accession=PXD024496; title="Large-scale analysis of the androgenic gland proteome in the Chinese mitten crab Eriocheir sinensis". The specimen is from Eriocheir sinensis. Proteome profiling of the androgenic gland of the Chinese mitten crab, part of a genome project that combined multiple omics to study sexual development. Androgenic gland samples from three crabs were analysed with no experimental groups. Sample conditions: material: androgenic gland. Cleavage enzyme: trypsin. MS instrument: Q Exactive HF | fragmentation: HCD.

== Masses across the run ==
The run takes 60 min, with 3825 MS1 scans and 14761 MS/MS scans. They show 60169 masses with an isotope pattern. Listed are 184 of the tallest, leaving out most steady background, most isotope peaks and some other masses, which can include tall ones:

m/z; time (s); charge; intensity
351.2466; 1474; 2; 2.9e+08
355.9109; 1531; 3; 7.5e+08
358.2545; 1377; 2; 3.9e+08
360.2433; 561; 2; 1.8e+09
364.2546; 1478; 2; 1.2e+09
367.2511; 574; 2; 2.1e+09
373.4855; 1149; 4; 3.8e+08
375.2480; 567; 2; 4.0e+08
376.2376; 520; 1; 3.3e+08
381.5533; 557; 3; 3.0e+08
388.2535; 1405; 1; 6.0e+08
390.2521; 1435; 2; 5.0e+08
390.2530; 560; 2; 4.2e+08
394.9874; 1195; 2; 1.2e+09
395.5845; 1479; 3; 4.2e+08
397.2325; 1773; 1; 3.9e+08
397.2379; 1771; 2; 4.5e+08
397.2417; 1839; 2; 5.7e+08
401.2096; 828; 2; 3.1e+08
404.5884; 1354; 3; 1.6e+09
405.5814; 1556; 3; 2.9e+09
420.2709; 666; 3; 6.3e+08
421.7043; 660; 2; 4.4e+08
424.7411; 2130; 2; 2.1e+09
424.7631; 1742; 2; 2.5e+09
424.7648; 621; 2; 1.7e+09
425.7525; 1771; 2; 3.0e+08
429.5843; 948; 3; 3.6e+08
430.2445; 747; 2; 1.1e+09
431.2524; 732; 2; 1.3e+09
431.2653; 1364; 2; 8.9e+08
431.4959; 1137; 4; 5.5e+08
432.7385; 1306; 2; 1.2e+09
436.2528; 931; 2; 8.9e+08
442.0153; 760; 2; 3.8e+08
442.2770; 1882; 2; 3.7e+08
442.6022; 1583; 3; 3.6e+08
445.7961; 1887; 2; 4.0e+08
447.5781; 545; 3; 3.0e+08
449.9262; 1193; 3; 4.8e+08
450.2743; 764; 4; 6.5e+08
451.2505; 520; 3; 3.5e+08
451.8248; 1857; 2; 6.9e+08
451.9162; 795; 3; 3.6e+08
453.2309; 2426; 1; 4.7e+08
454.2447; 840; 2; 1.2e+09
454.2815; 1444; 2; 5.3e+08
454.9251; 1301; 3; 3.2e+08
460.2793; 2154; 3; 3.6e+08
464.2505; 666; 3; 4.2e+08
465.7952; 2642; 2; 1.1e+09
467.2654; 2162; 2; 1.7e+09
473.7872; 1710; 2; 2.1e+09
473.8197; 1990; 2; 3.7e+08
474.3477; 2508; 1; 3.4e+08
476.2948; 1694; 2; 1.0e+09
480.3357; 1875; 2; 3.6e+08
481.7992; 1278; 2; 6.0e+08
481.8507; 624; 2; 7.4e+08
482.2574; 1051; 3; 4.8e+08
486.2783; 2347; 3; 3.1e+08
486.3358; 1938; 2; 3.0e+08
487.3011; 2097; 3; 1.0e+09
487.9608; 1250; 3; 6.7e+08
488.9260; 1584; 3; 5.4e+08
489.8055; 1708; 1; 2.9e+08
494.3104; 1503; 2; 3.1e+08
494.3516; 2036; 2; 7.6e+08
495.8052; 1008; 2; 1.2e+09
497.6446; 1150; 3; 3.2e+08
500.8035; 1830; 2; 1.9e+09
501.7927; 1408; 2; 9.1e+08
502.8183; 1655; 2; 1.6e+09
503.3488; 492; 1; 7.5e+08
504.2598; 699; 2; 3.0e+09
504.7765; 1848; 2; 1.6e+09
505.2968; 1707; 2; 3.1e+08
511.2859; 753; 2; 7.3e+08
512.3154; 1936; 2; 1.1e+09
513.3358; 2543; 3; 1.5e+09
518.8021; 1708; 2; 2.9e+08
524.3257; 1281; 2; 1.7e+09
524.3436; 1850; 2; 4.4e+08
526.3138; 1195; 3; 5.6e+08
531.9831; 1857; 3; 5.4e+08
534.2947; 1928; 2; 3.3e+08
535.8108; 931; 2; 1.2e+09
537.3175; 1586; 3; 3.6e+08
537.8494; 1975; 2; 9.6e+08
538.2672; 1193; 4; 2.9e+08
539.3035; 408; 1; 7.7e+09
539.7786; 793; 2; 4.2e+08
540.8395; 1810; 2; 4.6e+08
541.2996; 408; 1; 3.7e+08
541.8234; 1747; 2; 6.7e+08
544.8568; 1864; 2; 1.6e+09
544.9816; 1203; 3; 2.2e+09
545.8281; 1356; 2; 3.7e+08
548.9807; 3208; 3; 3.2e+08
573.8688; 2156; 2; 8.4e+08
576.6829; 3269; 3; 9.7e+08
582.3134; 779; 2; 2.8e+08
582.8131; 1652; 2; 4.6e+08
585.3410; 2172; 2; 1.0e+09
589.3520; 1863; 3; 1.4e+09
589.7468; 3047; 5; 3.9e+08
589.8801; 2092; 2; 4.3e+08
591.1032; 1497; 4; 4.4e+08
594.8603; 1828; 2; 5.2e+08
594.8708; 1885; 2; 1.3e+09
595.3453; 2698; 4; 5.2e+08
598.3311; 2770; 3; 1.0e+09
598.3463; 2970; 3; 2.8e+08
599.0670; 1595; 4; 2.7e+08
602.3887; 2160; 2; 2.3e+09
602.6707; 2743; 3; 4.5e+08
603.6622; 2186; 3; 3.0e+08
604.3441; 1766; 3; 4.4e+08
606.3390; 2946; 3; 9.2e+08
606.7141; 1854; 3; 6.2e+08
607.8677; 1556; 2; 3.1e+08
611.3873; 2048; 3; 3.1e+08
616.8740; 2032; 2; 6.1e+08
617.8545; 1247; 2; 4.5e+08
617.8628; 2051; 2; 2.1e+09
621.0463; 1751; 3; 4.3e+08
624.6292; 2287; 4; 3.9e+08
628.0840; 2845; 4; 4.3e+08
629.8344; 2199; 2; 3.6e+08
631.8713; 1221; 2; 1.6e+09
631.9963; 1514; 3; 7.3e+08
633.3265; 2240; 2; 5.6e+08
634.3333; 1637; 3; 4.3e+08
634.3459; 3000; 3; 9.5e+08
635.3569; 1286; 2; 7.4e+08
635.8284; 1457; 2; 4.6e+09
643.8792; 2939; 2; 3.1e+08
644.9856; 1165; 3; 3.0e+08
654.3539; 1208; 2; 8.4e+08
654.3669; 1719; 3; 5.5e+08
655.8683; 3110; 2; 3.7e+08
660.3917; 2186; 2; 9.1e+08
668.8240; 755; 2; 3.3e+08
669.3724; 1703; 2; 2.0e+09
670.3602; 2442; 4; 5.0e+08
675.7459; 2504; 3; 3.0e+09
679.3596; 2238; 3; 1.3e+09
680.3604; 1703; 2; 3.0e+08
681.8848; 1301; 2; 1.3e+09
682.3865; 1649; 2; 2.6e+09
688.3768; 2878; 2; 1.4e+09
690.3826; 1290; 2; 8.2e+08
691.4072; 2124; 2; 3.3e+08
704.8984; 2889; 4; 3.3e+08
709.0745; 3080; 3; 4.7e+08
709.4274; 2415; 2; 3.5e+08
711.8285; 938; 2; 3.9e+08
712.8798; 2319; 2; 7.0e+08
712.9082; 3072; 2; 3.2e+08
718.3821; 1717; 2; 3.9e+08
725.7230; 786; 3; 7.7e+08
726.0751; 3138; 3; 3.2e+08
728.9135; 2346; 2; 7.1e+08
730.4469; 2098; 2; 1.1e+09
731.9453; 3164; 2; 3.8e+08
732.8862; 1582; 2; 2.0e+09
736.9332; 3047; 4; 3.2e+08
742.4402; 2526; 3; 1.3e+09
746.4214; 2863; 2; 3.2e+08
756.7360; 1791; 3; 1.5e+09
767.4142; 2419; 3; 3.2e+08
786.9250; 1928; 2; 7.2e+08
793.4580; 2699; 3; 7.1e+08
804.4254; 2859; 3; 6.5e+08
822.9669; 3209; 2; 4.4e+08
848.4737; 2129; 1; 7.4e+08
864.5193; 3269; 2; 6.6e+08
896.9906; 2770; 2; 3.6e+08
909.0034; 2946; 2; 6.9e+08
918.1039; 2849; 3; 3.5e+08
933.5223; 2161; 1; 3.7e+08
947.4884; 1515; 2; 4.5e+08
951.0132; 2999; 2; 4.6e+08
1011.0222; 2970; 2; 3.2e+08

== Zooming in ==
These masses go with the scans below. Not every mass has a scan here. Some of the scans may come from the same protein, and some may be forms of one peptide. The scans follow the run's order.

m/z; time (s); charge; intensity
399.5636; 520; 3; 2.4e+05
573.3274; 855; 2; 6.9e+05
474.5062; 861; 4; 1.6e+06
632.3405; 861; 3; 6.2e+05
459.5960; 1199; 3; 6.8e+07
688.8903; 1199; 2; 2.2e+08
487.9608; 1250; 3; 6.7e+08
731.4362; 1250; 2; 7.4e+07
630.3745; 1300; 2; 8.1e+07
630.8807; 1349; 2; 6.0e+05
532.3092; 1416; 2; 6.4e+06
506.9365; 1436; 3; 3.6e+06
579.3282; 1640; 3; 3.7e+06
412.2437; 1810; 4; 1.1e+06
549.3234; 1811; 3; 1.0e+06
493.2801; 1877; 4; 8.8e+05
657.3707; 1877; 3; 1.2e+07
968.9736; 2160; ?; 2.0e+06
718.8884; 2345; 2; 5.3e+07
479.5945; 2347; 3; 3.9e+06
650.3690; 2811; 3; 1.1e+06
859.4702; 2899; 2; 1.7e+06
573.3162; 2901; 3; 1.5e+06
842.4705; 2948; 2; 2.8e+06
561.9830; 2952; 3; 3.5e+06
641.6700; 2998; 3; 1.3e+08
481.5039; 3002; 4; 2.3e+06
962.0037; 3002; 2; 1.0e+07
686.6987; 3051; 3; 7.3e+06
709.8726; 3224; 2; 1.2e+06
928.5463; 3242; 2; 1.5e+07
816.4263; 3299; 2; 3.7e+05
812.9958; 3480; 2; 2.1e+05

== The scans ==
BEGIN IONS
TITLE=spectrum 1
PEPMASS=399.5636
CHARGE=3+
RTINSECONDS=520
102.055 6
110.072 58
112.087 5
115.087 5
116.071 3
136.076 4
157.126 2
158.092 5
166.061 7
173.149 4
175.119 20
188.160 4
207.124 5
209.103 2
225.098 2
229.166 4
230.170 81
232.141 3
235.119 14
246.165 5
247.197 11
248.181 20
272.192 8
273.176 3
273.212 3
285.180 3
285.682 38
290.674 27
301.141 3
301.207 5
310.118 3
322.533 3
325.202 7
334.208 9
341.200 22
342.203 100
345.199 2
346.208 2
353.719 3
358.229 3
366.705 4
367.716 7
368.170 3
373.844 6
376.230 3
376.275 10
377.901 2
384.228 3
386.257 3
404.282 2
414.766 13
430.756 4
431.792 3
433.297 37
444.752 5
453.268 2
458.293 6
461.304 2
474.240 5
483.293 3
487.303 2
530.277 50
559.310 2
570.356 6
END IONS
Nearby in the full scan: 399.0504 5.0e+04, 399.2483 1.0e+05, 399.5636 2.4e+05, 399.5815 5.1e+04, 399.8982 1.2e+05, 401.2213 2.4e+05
Matched peaks: 376.275: y1 +K[TMT6plex], 433.297: y2 +G, 570.356: y3 +H, 285.682: y3++, 334.208: y4++ +P, 358.229: b1 +[TMT6plex]-Q, 530.277: b3 +GD, 110.072: Imm-H, 230.170: intact tag
Candidate: [TMT6plex]-QGDPHGK[TMT6plex] (prob. 90%)

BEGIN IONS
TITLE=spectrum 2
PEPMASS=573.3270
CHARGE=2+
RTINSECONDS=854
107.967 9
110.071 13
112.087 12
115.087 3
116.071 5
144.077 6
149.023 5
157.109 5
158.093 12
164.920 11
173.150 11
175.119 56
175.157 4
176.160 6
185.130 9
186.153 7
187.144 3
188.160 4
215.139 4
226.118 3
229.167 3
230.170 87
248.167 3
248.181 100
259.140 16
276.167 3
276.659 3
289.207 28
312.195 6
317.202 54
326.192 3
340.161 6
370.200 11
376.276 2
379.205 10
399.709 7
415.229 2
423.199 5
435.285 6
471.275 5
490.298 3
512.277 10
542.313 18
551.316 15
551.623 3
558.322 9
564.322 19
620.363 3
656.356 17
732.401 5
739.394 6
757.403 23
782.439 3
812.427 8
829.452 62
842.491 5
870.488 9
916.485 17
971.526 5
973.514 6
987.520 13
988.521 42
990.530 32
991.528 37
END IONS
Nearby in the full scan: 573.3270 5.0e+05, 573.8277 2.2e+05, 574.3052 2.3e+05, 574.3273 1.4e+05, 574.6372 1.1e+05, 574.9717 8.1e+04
Matched peaks: 175.119: y1 +R, 276.167: y2 +T, 490.298: y4 +TI, 732.401: y7 +GAN, 829.452: y8 +P, 415.229: y8++, 317.202: b1 +[TMT6plex]-S, 471.275: b3 +PG, 542.313: b4 +A, 656.356: b5 +N, 757.403: b6 +T, 870.488: b7 +I, 971.526: b8 +T, 157.109: y1-H2O, 158.093: y1-NH3, 259.140: y2-NH3, 812.427: y8-NH3, 739.394: b6-H2O, 289.207: a1, 842.491: a7, 564.322: precursor-H2O++, 226.118: int PGA, 340.161: int PGAN, 112.087: Imm-R-NH3, 230.170: intact tag
Candidate: [TMT6plex]-SPGANTITR (prob. 99%)

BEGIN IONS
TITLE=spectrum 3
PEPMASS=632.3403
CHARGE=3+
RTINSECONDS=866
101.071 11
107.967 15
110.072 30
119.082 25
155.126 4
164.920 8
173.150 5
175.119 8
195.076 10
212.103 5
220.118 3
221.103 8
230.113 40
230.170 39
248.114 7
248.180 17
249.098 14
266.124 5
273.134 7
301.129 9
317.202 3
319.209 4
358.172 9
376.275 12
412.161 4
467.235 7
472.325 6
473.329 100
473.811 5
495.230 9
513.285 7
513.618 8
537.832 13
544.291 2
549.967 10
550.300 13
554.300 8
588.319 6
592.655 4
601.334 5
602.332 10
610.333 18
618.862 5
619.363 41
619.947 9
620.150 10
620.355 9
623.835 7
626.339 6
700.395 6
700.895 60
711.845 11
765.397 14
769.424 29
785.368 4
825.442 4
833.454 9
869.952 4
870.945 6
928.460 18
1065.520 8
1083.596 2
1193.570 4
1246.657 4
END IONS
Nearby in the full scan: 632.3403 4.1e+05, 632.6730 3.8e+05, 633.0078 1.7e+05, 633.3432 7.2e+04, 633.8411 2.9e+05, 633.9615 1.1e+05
Matched peaks: 376.275: y1 +K[TMT6plex], 473.329: y2 +P, 537.832: y5++ +EK[TMT6plex]D, 619.363: y6++ +Y, 700.895: y7++ +Y, 769.424: y8++ +H, 513.285: y8+++, 833.454: y9++ +Q, 230.113: b2 +TQ, 358.172: b3 +Q, 495.230: b4 +H, 711.845: b9++, 212.103: b2-H2O, 467.235: a4, 626.339: precursor-H2O+++, 266.124: int QH, 273.134: int HY-CO, 301.129: int HY, 602.332: int EK[TMT6plex]D, 765.397: int YEK[TMT6plex]D, 101.071: Imm-Q, 110.072: Imm-H, 230.170: intact tag, 513.618: y8+++ M+1
Candidate: TQQHYYEK[TMT6plex]DPK[TMT6plex] (prob. 99%)

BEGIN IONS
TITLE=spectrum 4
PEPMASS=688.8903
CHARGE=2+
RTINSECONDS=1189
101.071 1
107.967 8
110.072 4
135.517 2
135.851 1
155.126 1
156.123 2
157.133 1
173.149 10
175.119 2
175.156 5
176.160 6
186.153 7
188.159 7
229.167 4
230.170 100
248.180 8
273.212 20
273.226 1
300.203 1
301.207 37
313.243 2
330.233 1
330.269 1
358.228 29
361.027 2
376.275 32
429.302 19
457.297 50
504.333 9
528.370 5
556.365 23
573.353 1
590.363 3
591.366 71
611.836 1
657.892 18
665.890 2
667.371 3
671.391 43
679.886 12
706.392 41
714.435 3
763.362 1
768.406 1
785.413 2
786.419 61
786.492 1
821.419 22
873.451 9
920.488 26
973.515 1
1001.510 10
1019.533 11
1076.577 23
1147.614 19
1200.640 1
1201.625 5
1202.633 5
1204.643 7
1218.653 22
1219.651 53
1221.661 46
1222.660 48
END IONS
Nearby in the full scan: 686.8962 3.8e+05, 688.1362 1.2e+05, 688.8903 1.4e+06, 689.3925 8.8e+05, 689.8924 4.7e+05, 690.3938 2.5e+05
Matched peaks: 376.275: y1 +K[TMT6plex], 504.333: y2 +Q, 591.366: y3 +S, 706.392: y4 +D, 821.419: y5 +D, 920.488: y6 +V, 1076.577: y8 +GV, 301.207: b1 +[TMT6plex]-A, 358.228: b2 +G, 457.297: b3 +V, 556.365: b4 +V, 671.391: b5 +D, 786.419: b6 +D, 873.451: b7 +S, 1001.510: b8 +Q, 573.353: y3-H2O, 768.406: b6-H2O, 273.212: a1, 330.233: a2, 429.302: a3, 528.370: a4, 973.515: a8, 679.886: precursor-H2O++, 101.071: Imm-Q, 230.170: intact tag
Candidate: [TMT6plex]-AGVVDDSQK[TMT6plex] (prob. 99%)

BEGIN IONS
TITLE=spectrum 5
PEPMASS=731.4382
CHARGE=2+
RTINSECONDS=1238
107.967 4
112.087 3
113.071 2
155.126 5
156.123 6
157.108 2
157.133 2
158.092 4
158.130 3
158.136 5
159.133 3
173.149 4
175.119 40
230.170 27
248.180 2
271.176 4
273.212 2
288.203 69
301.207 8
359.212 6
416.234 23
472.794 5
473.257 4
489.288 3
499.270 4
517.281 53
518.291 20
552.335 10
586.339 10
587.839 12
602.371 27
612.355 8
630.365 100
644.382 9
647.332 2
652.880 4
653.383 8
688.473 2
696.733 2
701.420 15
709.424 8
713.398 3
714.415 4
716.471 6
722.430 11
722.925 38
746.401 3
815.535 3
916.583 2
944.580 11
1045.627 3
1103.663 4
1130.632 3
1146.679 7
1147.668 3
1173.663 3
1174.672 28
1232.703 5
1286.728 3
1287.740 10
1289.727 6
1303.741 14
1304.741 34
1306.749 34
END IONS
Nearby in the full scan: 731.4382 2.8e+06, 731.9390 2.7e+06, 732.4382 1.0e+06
Matched peaks: 175.119: y1 +R, 288.203: y2 +L, 518.291: y4 +TE, 647.332: y5 +E, 746.401: y6 +V, 1103.663: y7 +K[TMT6plex], 552.335: y7++, 359.212: b1 +[TMT6plex]-E, 716.471: b2 +K[TMT6plex], 815.535: b3 +V, 944.580: b4 +E, 472.794: b4++, 1045.627: b5 +T, 1174.672: b6 +E, 587.839: b6++, 644.382: b7++ +L, 157.108: y1-H2O, 158.092: y1-NH3, 271.176: y2-NH3, 688.473: a2, 916.583: a4, 1146.679: a6, 722.430: precursor-H2O++, 722.925: precursor-NH3++, 112.087: Imm-R-NH3, 230.170: intact tag
Candidate: [TMT6plex]-EK[TMT6plex]VETELR (prob. 99%)

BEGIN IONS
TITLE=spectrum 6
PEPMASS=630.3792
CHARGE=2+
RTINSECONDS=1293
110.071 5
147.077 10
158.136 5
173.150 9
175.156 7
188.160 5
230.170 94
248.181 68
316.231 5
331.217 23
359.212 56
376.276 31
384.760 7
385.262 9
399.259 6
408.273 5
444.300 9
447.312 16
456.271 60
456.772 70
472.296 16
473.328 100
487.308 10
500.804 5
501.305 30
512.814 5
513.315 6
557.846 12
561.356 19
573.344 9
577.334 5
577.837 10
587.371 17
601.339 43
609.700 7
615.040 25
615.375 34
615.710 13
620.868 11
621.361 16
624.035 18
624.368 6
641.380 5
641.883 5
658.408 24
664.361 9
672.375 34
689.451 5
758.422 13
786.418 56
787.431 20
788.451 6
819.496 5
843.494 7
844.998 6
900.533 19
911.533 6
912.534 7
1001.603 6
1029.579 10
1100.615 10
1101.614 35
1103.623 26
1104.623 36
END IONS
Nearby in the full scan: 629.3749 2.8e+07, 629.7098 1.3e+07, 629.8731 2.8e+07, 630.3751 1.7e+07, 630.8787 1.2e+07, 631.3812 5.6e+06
Matched peaks: 376.276: y1 +K[TMT6plex], 473.328: y2 +P, 587.371: y3 +N, 658.408: y4 +A, 900.533: y6 +IE, 359.212: b1 +[TMT6plex]-E, 472.296: b2 +I, 601.339: b3 +E, 672.375: b4 +A, 786.418: b5 +N, 641.380: y4-NH3, 331.217: a1, 444.300: a2, 573.344: a3, 758.422: a5, 620.868: precursor-H2O++, 621.361: precursor-NH3++, 230.170: intact tag
Candidate: [TMT6plex]-EIEANPK[TMT6plex] with an M+1 precursor (prob. 90%)

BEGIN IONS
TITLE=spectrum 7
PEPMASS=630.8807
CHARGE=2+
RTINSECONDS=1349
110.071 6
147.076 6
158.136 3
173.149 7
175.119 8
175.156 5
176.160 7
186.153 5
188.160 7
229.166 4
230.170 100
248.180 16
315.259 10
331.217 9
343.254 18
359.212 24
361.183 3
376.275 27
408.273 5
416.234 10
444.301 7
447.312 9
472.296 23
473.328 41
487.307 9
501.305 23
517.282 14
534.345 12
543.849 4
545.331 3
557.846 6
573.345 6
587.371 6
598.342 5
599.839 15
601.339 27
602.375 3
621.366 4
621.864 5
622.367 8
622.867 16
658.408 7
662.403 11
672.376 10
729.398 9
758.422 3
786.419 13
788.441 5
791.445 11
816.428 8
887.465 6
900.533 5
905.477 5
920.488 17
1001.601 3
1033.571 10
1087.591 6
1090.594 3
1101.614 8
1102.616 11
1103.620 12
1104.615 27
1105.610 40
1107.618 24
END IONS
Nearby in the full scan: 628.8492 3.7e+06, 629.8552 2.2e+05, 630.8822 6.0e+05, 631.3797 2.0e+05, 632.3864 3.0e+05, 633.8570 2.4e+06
Matched peaks: 376.275: y1 +K[TMT6plex], 473.328: y2 +P, 587.371: y3 +N, 658.408: y4 +A, 900.533: y6 +IE, 359.212: b1 +[TMT6plex]-E, 472.296: b2 +I, 601.339: b3 +E, 672.376: b4 +A, 786.419: b5 +N, 331.217: a1, 444.301: a2, 573.345: a3, 758.422: a5, 621.366: precursor-NH3++, 230.170: intact tag, 621.864: precursor-NH3++ M+1, 622.367: precursor-NH3++ M+2
Candidate: [TMT6plex]-EIEANPK[TMT6plex] with an M+2 precursor (prob. 90%)

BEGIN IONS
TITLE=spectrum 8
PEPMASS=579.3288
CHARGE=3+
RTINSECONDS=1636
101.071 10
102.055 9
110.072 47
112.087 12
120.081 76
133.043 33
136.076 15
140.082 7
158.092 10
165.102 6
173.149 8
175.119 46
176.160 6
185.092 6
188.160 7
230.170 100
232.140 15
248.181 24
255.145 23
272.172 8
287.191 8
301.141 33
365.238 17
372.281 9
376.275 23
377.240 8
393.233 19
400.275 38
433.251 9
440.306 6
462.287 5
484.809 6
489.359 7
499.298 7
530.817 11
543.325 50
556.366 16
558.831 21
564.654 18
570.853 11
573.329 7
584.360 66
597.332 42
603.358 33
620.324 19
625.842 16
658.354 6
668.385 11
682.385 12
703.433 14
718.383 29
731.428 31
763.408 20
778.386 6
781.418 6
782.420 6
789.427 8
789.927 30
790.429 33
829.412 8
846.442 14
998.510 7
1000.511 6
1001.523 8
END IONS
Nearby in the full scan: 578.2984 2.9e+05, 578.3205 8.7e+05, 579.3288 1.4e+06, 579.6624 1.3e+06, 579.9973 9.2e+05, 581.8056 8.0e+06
Matched peaks: 175.119: y1 +R, 272.172: y2 +P, 543.325: y5 +GIT, 658.354: y6 +N[Deamidated], 558.831: y8++ +K[TMT6plex]T, 377.240: b1 +[TMT6plex]-F, 620.324: b3 +QN[Deamidated], 597.332: b6++ +K[TMT6plex]TN[Deamidated], 625.842: b7++ +G, 682.385: b8++ +I, 158.092: y1-NH3, 255.145: y2-NH3, 530.817: b5-H2O++, 573.329: precursor-H2O+++, 101.071: Imm-Q, 112.087: Imm-R-NH3, 120.081: Imm-F, 230.170: intact tag
Candidate: [TMT6plex]-FQN[Deamidated]K[TMT6plex]TN[Deamidated]GITPR (prob. 90%) or [TMT6plex]-FQ[Deamidated]NK[TMT6plex]TN[Deamidated]GITPR (prob. 5%)

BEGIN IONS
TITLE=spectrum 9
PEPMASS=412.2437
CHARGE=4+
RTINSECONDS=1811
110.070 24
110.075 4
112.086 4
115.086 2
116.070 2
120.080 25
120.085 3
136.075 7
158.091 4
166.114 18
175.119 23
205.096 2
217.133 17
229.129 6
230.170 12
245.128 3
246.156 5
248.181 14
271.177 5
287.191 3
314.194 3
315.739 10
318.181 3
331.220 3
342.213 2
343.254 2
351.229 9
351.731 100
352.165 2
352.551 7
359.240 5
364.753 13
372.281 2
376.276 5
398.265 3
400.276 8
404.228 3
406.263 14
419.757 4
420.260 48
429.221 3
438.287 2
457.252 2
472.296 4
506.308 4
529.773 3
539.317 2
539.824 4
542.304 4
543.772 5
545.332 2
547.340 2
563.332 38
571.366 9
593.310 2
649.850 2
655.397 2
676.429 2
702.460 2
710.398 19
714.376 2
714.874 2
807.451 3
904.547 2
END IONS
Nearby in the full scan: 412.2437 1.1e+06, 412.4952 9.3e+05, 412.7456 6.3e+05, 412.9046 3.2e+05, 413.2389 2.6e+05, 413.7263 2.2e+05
Matched peaks: 175.119: y1 +R, 246.156: y2 +A, 359.240: y3 +I, 506.308: y4 +F, 563.332: y5 +G, 710.398: y6 +F, 807.451: y7 +P, 404.228: y7++, 702.460: b2 +[TMT6plex]-K[TMT6plex]D, 351.731: b2++, 420.260: b3++ +H, 158.091: y1-NH3, 229.129: y2-NH3, 342.213: y3-NH3, 205.096: int FG, 217.133: int PF-CO, 245.128: int PF, 318.181: int GFI, 352.165: int FGF, 110.070: Imm-H, 112.086: Imm-R-NH3, 120.080: Imm-F, 230.170: intact tag
Candidate: [TMT6plex]-K[TMT6plex]DHPFGFIAR (prob. 99%)

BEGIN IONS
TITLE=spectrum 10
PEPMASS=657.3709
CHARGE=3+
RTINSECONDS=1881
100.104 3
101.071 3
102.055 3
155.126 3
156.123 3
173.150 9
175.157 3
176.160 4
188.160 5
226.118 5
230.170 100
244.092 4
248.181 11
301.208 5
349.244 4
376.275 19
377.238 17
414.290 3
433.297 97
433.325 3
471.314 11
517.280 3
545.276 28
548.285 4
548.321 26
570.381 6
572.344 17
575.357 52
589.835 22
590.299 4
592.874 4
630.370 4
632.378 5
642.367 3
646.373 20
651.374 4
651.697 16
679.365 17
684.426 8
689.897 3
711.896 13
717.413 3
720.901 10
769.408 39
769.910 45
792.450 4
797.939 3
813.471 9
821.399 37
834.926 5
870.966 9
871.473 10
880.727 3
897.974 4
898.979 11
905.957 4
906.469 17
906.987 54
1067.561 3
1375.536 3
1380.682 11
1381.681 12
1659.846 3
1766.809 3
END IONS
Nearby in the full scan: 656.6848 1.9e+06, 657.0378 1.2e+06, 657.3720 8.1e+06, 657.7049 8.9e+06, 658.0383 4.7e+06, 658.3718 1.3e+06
Matched peaks: 376.275: y1 +K[TMT6plex], 433.297: y2 +G, 548.321: y3 +N[Deamidated], 679.365: y4 +M, 792.450: y5 +I, 575.357: y6++ +K[TMT6plex], 689.897: y8++ +ND, 377.238: b1 +[TMT6plex]-F, 821.399: b5, 589.835: b6++ +K[TMT6plex], 646.373: b7++ +I, 711.896: b8++ +M, 769.408: b9++ +N[Deamidated], 349.244: a1, 651.374: precursor-H2O+++, 651.697: precursor-NH3+++, 717.413: int DK[TMT6plex]IM, 230.170: intact tag, 769.910: b9++ M+1
Candidate: [TMT6plex]-FTNNDK[TMT6plex]IMN[Deamidated]GK[TMT6plex] (prob. 99%)

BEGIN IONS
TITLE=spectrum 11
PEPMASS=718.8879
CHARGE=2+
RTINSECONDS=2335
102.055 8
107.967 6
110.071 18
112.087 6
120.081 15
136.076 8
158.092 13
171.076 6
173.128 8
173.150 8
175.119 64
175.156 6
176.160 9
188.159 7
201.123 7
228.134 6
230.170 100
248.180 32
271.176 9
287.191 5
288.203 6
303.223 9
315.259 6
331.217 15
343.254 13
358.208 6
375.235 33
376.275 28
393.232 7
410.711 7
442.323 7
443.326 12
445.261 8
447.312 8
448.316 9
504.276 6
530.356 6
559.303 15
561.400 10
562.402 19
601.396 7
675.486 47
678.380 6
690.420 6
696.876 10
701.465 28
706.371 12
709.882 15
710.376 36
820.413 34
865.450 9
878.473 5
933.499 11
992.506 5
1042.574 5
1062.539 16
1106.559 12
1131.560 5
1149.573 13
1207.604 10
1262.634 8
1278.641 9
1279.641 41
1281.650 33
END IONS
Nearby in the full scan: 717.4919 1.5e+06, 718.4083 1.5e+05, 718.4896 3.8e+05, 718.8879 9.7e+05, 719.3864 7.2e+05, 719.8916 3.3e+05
Matched peaks: 175.119: y1 +R, 288.203: y2 +L, 375.235: y3 +S, 504.276: y4 +E, 878.473: y7 +FNI, 992.506: y8 +N, 1106.559: y9 +N, 331.217: b1 +[TMT6plex]-T, 445.261: b2 +N, 559.303: b3 +N, 706.371: b4 +F, 820.413: b5 +N, 933.499: b6 +I, 1062.539: b7 +E, 1149.573: b8 +S, 158.092: y1-NH3, 271.176: y2-NH3, 358.208: y3-NH3, 1131.560: b8-H2O, 303.223: a1, 678.380: a4, 709.882: precursor-H2O++, 710.376: precursor-NH3++, 102.055: Imm-E, 112.087: Imm-R-NH3, 120.081: Imm-F, 230.170: intact tag
Candidate: [TMT6plex]-TNNFNIESLR (prob. 99%)

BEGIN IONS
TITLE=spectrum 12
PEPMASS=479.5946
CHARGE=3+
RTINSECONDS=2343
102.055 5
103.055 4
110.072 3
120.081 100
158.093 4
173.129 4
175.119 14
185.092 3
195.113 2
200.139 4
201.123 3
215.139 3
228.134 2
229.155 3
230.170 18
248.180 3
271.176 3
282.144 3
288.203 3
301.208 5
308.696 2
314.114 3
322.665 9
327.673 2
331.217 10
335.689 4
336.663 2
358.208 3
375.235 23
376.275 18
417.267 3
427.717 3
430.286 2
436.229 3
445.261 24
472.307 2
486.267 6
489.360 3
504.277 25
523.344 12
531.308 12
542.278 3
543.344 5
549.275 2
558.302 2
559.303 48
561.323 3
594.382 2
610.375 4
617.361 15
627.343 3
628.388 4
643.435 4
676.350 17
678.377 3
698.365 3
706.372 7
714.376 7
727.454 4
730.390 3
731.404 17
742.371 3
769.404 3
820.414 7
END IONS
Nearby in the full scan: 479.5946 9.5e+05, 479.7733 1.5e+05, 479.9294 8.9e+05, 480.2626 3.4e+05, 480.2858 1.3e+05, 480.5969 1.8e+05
The same neutral mass as scan 11, in a different charge state and at about the same time. The peaks in common include that scan's b2, b3, b4, b5, y1, y2, y3 and y4.
Matched peaks: 175.119: y1 +R, 288.203: y2 +L, 375.235: y3 +S, 504.277: y4 +E, 617.361: y5 +I, 731.404: y6 +N, 331.217: b1 +[TMT6plex]-T, 445.261: b2 +N, 559.303: b3 +N, 706.372: b4 +F, 820.414: b5 +N, 158.093: y1-NH3, 271.176: y2-NH3, 358.208: y3-NH3, 486.267: y4-H2O, 714.376: y6-NH3, 542.278: b3-NH3, 417.267: a2, 531.308: a3, 678.377: a4, 173.129: int SL-CO, 200.139: int NI-CO, 201.123: int SL, 228.134: int NI, 102.055: Imm-E, 120.081: Imm-F, 230.170: intact tag
Candidate: [TMT6plex]-TNNFNIESLR (prob. 99%)

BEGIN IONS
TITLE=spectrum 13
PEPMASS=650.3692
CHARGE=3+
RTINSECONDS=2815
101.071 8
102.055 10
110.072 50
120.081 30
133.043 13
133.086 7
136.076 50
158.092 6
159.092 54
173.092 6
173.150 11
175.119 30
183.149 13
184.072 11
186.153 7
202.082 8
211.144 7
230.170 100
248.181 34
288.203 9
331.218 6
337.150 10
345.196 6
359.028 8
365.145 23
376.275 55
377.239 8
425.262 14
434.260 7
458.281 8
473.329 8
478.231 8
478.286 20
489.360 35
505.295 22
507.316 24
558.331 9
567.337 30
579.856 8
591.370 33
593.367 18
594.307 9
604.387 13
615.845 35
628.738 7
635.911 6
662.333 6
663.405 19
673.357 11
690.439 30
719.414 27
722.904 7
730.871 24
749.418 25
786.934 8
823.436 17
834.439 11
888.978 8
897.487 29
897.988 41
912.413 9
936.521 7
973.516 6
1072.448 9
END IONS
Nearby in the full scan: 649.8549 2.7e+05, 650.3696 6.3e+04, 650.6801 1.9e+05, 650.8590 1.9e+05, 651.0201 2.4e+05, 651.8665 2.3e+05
Matched peaks: 376.275: y1 +K[TMT6plex], 489.360: y2 +I, 604.387: y3 +D, 719.414: y4 +D, 834.439: y5 +N[Deamidated], 722.904: y10++, 786.934: y12++ +GA, 377.239: b1 +[TMT6plex]-F, 434.260: b2 +G, 505.295: b3 +A, 749.418: b5 +PF, 558.331: b8++ +PIR, 615.845: b9++ +N[Deamidated], 673.357: b10++ +D, 730.871: b11++ +D, 973.516: y6-NH3, 120.081: Imm-F, 230.170: intact tag
Candidate: [TMT6plex]-FGAPFPIRN[Deamidated]DDIK[TMT6plex] (prob. 99%)

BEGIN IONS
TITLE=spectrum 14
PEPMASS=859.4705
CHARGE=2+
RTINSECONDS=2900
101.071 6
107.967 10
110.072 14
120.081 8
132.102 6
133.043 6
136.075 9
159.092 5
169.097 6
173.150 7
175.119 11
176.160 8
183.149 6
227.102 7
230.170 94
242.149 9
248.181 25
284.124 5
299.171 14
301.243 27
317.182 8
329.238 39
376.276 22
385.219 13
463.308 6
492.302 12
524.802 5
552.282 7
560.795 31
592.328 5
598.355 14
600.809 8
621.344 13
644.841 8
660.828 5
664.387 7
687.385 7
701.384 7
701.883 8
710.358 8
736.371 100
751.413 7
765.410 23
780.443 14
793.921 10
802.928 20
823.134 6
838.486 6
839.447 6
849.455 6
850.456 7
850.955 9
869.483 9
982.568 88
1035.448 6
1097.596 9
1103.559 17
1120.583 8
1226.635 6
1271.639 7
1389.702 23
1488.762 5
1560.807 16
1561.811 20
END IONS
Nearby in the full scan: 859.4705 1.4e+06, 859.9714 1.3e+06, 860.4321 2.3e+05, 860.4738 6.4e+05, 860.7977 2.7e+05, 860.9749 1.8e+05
Matched peaks: 132.102: y1 +L, 317.182: y3 +QG, 598.355: y6 +PAL, 869.483: y8 +RD, 982.568: y9 +I, 1097.596: y10 +D, 1226.635: y11 +E, 1389.702: y12 +Y, 329.238: b1 +[TMT6plex]-V, 492.302: b2 +Y, 621.344: b3 +E, 736.371: b4 +D, 849.455: b5 +I, 1120.583: b7 +RD, 560.795: b7++, 644.841: b9++ +PA, 701.384: b10++ +L, 765.410: b11++ +Q, 793.921: b12++ +G, 299.171: y3-H2O, 1103.559: b7-NH3, 552.282: b7-NH3++, 600.809: b8-NH3++, 1271.639: b9-NH3, 301.243: a1, 850.456: precursor-H2O++, 850.955: precursor-NH3++, 169.097: int PA, 242.149: int LQ, 284.124: int DPA, 385.219: int DIR, 101.071: Imm-Q, 136.075: Imm-Y, 230.170: intact tag, 701.883: b10++ M+1
Candidate: [TMT6plex]-VYEDIRDPALQGL (prob. 99%)

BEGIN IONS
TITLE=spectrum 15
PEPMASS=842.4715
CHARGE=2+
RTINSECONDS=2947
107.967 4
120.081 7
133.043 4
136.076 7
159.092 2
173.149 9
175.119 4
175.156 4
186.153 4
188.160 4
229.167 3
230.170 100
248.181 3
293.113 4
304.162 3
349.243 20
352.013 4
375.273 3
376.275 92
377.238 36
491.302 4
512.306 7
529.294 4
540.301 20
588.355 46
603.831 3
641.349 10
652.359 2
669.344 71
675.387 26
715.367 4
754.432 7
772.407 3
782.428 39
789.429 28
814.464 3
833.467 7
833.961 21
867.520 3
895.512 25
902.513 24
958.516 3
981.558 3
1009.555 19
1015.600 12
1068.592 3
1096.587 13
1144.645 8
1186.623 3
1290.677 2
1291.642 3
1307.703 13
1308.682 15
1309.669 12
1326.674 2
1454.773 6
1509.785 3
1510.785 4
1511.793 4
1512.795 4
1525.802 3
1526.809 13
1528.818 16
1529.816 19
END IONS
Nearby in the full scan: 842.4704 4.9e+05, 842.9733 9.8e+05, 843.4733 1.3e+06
Matched peaks: 376.275: y1 +K[TMT6plex], 491.302: y2 +D, 588.355: y3 +P, 675.387: y4 +S, 789.429: y5 +N, 902.513: y6 +L, 1015.600: y7 +I, 1144.645: y8 +E, 1307.703: y9 +Y, 377.238: b1 +[TMT6plex]-F, 540.301: b2 +Y, 669.344: b3 +E, 782.428: b4 +I, 895.512: b5 +L, 1009.555: b6 +N, 1096.587: b7 +S, 772.407: y5-NH3, 1291.642: b9-NH3, 349.243: a1, 512.306: a2, 641.349: a3, 754.432: a4, 867.520: a5, 981.558: a6, 1068.592: a7, 833.467: precursor-H2O++, 833.961: precursor-NH3++, 293.113: int YE, 120.081: Imm-F, 136.076: Imm-Y, 230.170: intact tag
Candidate: [TMT6plex]-FYEILNSPDK[TMT6plex] (prob. 99%)

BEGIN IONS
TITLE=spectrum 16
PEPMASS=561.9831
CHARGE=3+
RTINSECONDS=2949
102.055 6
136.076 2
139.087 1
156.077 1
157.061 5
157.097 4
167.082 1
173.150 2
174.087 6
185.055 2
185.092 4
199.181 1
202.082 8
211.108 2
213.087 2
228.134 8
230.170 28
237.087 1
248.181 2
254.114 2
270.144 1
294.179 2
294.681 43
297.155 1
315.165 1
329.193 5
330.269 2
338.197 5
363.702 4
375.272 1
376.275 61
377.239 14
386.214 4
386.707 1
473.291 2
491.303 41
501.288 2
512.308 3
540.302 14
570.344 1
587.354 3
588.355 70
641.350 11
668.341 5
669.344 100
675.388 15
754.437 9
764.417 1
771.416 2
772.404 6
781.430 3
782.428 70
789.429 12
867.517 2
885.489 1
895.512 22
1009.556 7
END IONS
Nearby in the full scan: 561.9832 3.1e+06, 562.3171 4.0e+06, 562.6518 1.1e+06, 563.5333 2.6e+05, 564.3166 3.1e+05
The same neutral mass as scan 15, in a different charge state and at about the same time. The peaks in common include scan 15's b4, b5, b6, y1, y2, y3, y4 and y5.
Matched peaks: 376.275: y1 +K[TMT6plex], 491.303: y2 +D, 588.355: y3 +P, 294.681: y3++, 675.388: y4 +S, 338.197: y4++, 789.429: y5 +N, 377.239: b1 +[TMT6plex]-F, 540.302: b2 +Y, 669.344: b3 +E, 782.428: b4 +I, 895.512: b5 +L, 1009.556: b6 +N, 473.291: y2-H2O, 570.344: y3-H2O, 329.193: y4-H2O++, 771.416: y5-H2O, 772.404: y5-NH3, 386.214: y5-H2O++, 386.707: y5-NH3++, 885.489: y6-NH3, 764.417: b4-H2O, 512.308: a2, 641.350: a3, 754.437: a4, 867.517: a5, 157.097: int SP-CO, 167.082: int SP-H2O, 174.087: int NS-CO, 185.092: int SP, 202.082: int NS, 213.087: int PD, 228.134: int LN, 297.155: int LNS-H2O, 315.165: int LNS, 102.055: Imm-E, 136.076: Imm-Y, 230.170: intact tag
Candidate: [TMT6plex]-FYEILNSPDK[TMT6plex] (prob. 99%)

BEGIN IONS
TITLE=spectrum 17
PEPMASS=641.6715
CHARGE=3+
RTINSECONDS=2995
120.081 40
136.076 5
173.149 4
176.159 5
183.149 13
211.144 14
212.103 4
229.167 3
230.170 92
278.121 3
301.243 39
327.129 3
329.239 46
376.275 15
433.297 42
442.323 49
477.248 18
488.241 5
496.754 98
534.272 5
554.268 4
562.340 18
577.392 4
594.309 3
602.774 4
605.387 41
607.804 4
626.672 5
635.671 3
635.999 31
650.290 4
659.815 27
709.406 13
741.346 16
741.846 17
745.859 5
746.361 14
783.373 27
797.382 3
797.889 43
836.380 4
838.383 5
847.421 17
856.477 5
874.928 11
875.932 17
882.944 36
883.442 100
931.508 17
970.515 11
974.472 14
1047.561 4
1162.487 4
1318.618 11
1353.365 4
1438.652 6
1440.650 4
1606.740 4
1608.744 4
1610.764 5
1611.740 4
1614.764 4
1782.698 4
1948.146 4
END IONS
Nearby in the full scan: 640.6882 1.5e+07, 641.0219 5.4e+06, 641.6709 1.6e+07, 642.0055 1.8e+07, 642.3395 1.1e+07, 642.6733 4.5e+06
Matched peaks: 376.275: y1 +K[TMT6plex], 433.297: y2 +G, 562.340: y3 +E, 709.406: y4 +F, 856.477: y5 +F, 970.515: y6 +N, 554.268: y7++ +D[Cation:Na], 1318.618: y9 +PN, 659.815: y9++, 741.346: y10++ +Y, 797.889: y11++ +L, 329.239: b1 +[TMT6plex]-V, 442.323: b2 +L, 605.387: b3 +Y, 477.248: y6-NH3++, 602.774: y8-NH3++, 301.243: a1, 577.392: a3, 635.671: precursor-H2O+++, 635.999: precursor-NH3+++, 212.103: int PN, 120.081: Imm-F, 136.076: Imm-Y, 230.170: intact tag, 741.846: y10++ M+1
Candidate: [TMT6plex]-VLYPNDNFFEGK[TMT6plex] with a sodium ion in place of a proton (+21.982 Da); the site is not settled (prob. 90%)

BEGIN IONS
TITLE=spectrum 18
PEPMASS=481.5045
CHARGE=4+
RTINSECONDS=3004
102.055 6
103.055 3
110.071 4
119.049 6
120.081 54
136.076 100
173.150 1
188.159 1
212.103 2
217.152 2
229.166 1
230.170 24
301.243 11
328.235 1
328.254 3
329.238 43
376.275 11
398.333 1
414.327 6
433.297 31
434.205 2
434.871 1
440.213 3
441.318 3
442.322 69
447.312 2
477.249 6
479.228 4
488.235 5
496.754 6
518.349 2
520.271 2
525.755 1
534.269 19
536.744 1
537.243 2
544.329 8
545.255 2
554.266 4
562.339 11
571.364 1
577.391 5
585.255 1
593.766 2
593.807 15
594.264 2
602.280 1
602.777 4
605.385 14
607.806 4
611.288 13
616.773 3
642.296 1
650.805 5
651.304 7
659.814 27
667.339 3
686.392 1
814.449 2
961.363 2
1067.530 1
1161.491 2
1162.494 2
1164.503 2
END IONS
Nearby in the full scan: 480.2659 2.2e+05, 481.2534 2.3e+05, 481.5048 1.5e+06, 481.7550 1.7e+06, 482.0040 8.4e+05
The same neutral mass as scan 17, at another charge and at about the same time. Shared peaks include scan 17's b1, b2, b3, y1, y2, y3, y7++ and y9++.
Matched peaks: 376.275: y1 +K[TMT6plex], 433.297: y2 +G, 217.152: y2++, 562.339: y3 +E, 554.266: y7++, 611.288: y8++ +N, 659.814: y9++ +P, 329.238: b1 +[TMT6plex]-V, 442.322: b2 +L, 605.385: b3 +Y, 1067.530: b7, 544.329: y3-H2O, 602.280: y8-H2O++, 602.777: y8-NH3++, 650.805: y9-H2O++, 651.304: y9-NH3++, 301.243: a1, 414.327: a2, 577.391: a3, 477.249: precursor-NH3++++, 212.103: int PN, 102.055: Imm-E, 120.081: Imm-F, 136.076: Imm-Y, 230.170: intact tag
Candidate: [TMT6plex]-VLYPNDNFFEGK[TMT6plex] plus a sodium ion in place of a proton (+21.982 Da), site not determined (prob. 90%)

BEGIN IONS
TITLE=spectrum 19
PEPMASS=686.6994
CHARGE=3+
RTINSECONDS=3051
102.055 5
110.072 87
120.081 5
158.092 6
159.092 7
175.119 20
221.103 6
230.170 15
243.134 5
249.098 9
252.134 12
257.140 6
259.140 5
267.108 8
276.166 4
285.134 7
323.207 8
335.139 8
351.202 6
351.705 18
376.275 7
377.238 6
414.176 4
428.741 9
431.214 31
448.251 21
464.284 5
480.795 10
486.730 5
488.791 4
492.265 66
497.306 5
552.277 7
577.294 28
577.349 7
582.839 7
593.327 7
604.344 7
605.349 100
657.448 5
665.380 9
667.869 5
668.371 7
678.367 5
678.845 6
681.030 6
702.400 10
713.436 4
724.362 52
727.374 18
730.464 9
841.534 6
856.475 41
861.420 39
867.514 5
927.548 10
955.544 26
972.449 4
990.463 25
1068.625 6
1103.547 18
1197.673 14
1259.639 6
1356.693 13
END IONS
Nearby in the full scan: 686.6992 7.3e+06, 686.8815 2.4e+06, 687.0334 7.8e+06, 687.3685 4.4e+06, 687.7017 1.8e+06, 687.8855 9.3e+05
Matched peaks: 175.119: y1 +R, 276.166: y2 +T, 448.251: y4 +TA, 577.294: y5 +E, 724.362: y6 +F, 861.420: y7 +H, 431.214: y7++, 990.463: y8 +E, 1103.547: y9 +L, 552.277: y9++, 1259.639: y11 +GV, 1356.693: y12 +P, 678.845: y12++, 727.374: y13++ +P, 377.238: b1 +[TMT6plex]-F, 492.265: b2 +D, 605.349: b3 +L, 702.400: b4 +P, 856.475: b6 +PG, 955.544: b7 +V, 1068.625: b8 +L, 1197.673: b9 +E, 667.869: b10++ +H, 158.092: y1-NH3, 259.140: y2-NH3, 972.449: y8-H2O, 486.730: y8-H2O++, 577.349: a3, 927.548: a7, 681.030: precursor-NH3+++, 243.134: int LE, 249.098: int EH-H2O, 252.134: int PPG, 257.140: int HF-CO, 267.108: int EH, 285.134: int HF, 351.202: int PPGV, 414.176: int EHF, 464.284: int PPGVL, 593.327: int PPGVLE, 102.055: Imm-E, 110.072: Imm-H, 120.081: Imm-F, 230.170: intact tag, 668.371: b10++ M+1
Candidate: [TMT6plex]-FDLPPGVLEHFETATR (prob. 99%)

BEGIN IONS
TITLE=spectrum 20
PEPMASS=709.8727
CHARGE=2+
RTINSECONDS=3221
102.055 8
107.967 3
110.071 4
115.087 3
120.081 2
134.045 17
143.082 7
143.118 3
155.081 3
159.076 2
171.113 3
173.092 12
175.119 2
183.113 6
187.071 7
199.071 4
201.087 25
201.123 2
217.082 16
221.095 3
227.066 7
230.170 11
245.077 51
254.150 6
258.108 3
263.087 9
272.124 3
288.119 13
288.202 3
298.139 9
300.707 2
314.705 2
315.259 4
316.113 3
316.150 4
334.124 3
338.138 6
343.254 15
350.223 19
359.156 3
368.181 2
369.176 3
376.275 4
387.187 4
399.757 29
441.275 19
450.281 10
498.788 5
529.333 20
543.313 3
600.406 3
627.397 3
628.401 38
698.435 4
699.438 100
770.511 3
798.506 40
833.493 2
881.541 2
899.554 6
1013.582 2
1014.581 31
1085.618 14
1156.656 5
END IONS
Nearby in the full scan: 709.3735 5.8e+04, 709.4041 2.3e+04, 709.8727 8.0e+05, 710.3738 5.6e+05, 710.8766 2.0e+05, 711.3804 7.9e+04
Matched peaks: 134.045: y1 +D, 263.087: y2 +E, 334.124: y3 +A, 343.254: b1 +[TMT6plex]-L, 529.333: b2 +W, 628.401: b3 +V, 699.438: b4 +A, 798.506: b5 +V, 899.554: b6 +T, 1014.581: b7 +D, 1085.618: b8 +A, 1156.656: b9 +A, 245.077: y2-H2O, 316.113: y3-H2O, 881.541: b6-H2O, 315.259: a1, 600.406: a3, 770.511: a5, 115.087: int AA-CO, 143.082: int AA, 143.118: int VA-CO, 159.076: int DA-CO, 171.113: int VA, 173.092: int AE-CO, 183.113: int VT-H2O, 187.071: int DA, 199.071: int TD-H2O, 201.087: int AE, 201.123: int VT, 217.082: int TD, 258.108: int DAA, 272.124: int AAE, 288.119: int TDA, 298.139: int VTD-H2O, 316.150: int VTD, 359.156: int TDAA, 387.187: int AVTD, 102.055: Imm-E, 230.170: intact tag
Candidate: [TMT6plex]-LWVAVTDAAED (prob. 99%)

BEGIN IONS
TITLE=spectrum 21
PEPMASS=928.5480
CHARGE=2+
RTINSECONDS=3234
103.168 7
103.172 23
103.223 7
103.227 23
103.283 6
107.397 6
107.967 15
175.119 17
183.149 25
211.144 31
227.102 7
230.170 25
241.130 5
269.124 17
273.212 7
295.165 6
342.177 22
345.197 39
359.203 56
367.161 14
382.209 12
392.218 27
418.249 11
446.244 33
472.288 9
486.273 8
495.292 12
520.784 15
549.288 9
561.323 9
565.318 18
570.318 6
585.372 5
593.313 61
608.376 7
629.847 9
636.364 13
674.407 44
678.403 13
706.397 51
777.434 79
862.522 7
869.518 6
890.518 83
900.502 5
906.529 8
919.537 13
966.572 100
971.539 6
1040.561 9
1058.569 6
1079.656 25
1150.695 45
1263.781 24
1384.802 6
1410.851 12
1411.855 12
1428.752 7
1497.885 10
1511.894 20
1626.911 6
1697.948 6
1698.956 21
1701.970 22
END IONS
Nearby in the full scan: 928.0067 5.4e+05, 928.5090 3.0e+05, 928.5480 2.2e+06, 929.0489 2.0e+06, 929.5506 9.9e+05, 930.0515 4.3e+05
Matched peaks: no assignments
Candidate: unassigned

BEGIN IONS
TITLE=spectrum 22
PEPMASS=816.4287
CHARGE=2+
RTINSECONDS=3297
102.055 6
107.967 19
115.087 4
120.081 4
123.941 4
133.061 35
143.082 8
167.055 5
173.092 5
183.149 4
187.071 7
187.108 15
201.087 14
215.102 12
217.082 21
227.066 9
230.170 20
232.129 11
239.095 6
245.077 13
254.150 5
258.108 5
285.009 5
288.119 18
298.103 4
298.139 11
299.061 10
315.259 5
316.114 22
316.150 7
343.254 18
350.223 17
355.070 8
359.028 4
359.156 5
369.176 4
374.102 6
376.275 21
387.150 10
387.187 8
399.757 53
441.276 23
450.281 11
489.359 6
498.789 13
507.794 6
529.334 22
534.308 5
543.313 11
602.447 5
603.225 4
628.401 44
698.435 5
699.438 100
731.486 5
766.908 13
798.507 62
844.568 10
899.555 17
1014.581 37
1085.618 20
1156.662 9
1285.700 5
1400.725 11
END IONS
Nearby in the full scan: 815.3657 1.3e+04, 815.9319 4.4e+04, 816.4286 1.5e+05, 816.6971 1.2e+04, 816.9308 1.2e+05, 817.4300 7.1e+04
Against scan 20, the neutral mass is about 213.11 Da heavier. The peaks in common include that scan's b2, b3, b4, b5, b6, b7, b8 and b9.
Matched peaks: 133.061: y1 +N, 232.129: y2 +V, 343.254: b1 +[TMT6plex]-L, 529.334: b2 +W, 628.401: b3 +V, 699.438: b4 +A, 798.507: b5 +V, 899.555: b6 +T, 1014.581: b7 +D, 1085.618: b8 +A, 1156.662: b9 +A, 1285.700: b10 +E, 1400.725: b11 +D, 215.102: y2-NH3, 315.259: a1, 115.087: int AA-CO, 143.082: int AA, 173.092: int AE-CO, 187.071: int DA, 201.087: int AE, 217.082: int TD, 227.066: int ED-H2O, 245.077: int ED, 258.108: int DAA, 288.119: int TDA, 298.103: int AED-H2O, 298.139: int VTD-H2O, 316.114: int AED, 316.150: int VTD, 359.156: int TDAA, 387.150: int DAAE, 387.187: int AVTD, 102.055: Imm-E, 230.170: intact tag
Candidate: [TMT6plex]-LWVAVTDAAEDVN (prob. 99%)

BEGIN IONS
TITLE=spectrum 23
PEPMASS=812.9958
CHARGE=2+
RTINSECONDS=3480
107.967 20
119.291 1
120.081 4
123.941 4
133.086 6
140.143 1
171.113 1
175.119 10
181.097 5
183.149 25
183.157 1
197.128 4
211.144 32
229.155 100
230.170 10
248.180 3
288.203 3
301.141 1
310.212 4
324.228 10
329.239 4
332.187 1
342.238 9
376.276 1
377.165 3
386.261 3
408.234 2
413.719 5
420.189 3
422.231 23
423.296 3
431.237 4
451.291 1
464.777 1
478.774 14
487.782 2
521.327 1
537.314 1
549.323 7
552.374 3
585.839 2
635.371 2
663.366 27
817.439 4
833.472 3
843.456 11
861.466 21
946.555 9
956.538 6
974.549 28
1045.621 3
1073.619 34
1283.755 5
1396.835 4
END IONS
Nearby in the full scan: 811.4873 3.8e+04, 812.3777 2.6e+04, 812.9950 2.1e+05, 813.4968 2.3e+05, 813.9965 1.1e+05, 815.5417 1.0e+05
Matched peaks: 229.155: y2 +PI, 342.238: y3 +L, 552.374: y5 +PI, 329.239: b1 +[TMT6plex]-V, 386.261: b2 +G, 549.323: b3 +Y, 663.366: b4 +N, 861.466: b6 +PT, 974.549: b7 +I, 1073.619: b8 +V, 1283.755: b10 +PI, 1396.835: b11 +L, 211.144: y2-H2O, 324.228: y3-H2O, 843.456: b6-H2O, 956.538: b7-H2O, 521.327: a3, 635.371: a4, 833.472: a6, 946.555: a7, 1045.621: a8, 197.128: int VP, 310.212: int IVP, 423.296: int IVPI, 230.170: intact tag
Candidate: [TMT6plex]-VGYNPTIVPILPI (prob. 99%)

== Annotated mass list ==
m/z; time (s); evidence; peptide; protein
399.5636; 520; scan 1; [TMT6plex]-QGDPHGK[TMT6plex]; Hemocyanin subunit 6 (K4EJG5)
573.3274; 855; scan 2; [TMT6plex]-SPGANTITR; Hemocyanin subunit 6 (K4EJG5)
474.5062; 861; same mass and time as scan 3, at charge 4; TQQHYYEK[TMT6plex]DPK[TMT6plex]; PYGM of Oryctolagus cuniculus, a contaminant
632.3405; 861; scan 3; TQQHYYEK[TMT6plex]DPK[TMT6plex]; PYGM of Oryctolagus cuniculus, a contaminant
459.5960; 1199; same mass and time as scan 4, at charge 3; [TMT6plex]-AGVVDDSQK[TMT6plex]; 14-3-3 protein zeta (A0A977P2M0)
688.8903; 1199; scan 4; [TMT6plex]-AGVVDDSQK[TMT6plex]; 14-3-3 protein zeta (A0A977P2M0)
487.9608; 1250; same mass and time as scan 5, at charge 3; [TMT6plex]-EK[TMT6plex]VETELR; 14-3-3 protein zeta (A0A977P2M0)
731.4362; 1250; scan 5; [TMT6plex]-EK[TMT6plex]VETELR; 14-3-3 protein zeta (A0A977P2M0)
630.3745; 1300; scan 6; [TMT6plex]-EIEANPK[TMT6plex] with an M+1 precursor; Elongation factor 1-alpha (A0A2D1N515)
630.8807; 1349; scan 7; [TMT6plex]-EIEANPK[TMT6plex] with an M+2 precursor; Elongation factor 1-alpha (A0A2D1N515)
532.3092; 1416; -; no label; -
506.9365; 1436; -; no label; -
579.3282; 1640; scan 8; [TMT6plex]-FQN[Deamidated]K[TMT6plex]TN[Deamidated]GITPR (site uncertain); PYGM of Oryctolagus cuniculus, a contaminant
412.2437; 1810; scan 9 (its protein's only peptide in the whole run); [TMT6plex]-K[TMT6plex]DHPFGFIAR; UBC9 (rests on one peptide)
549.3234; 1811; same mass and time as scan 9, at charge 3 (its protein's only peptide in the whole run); [TMT6plex]-K[TMT6plex]DHPFGFIAR; UBC9 (rests on one peptide)
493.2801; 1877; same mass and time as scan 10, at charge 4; [TMT6plex]-FTNNDK[TMT6plex]IMN[Deamidated]GK[TMT6plex]; Etse
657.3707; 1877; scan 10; [TMT6plex]-FTNNDK[TMT6plex]IMN[Deamidated]GK[TMT6plex]; Etse
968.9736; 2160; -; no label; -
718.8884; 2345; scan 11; [TMT6plex]-TNNFNIESLR; Glycogen [starch] synthase (A0A6S4HKC6)
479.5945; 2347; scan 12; [TMT6plex]-TNNFNIESLR; Glycogen [starch] synthase (A0A6S4HKC6)
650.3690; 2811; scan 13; [TMT6plex]-FGAPFPIRN[Deamidated]DDIK[TMT6plex]; Cryptocyanin (A0A0A6ZD98)
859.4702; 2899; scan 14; [TMT6plex]-VYEDIRDPALQGL; Hemocyanin subunit 6 (K4EJG5)
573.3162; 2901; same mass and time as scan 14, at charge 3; [TMT6plex]-VYEDIRDPALQGL; Hemocyanin subunit 6 (K4EJG5)
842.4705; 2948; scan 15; [TMT6plex]-FYEILNSPDK[TMT6plex]; 14-3-3 protein zeta (A0A977P2M0)
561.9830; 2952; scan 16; [TMT6plex]-FYEILNSPDK[TMT6plex]; 14-3-3 protein zeta (A0A977P2M0)
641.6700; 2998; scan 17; [TMT6plex]-VLYPNDNFFEGK[TMT6plex] with a sodium ion in place of a proton (+21.982 Da); the site is not settled; PYGM of Oryctolagus cuniculus, a contaminant
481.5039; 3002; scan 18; [TMT6plex]-VLYPNDNFFEGK[TMT6plex] + a sodium ion in place of a proton (+21.982 Da) (site open); PYGM of Oryctolagus cuniculus, a contaminant
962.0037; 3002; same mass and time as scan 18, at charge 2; [TMT6plex]-VLYPNDNFFEGK[TMT6plex] plus a sodium ion in place of a proton (+21.982 Da), site not determined; PYGM of Oryctolagus cuniculus, a contaminant
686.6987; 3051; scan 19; [TMT6plex]-FDLPPGVLEHFETATR; Hemocyanin subunit 6 (K4EJG5)
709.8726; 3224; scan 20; [TMT6plex]-LWVAVTDAAED; Cryptocyanin (A0A0A6ZD98)
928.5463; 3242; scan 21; no label; -
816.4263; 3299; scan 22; [TMT6plex]-LWVAVTDAAEDVN; Cryptocyanin (A0A0A6ZD98)
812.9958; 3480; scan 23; [TMT6plex]-VGYNPTIVPILPI; Elongation factor 1-alpha (A0A2D1N515)

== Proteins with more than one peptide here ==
- Scans 1, 2, 14 and 19: 4 peptides of Hemocyanin subunit 6 (K4EJG5, Eriocheir sinensis). These scans cover residues 57-69, 389-411 and 548-556 of its 688 residues.
- Scans 3, 8, 17 and 18: 3 peptides of Glycogen phosphorylase, muscle form (PYGM, P00489, Oryctolagus cuniculus), a common contaminant. These scans cover residues 71-81, 279-290 and 480-490 of its 843 residues.
- Scans 4, 5, 15 and 16: 3 peptides of 14-3-3 protein zeta (A0A977P2M0, Eriocheir sinensis). These scans cover residues 85-92, 140-148 and 179-188 of its 247 residues.
- Scans 6, 7 and 23: 2 peptides of Elongation factor 1-alpha (A0A2D1N515, Eriocheir sinensis). These scans cover residues 181-193 and 386-392 of its 461 residues.
- Scans 13, 20 and 22: 3 peptides of Cryptocyanin (A0A0A6ZD98, Eriocheir sinensis). These scans cover residues 289-301 and 602-614 of its 678 residues.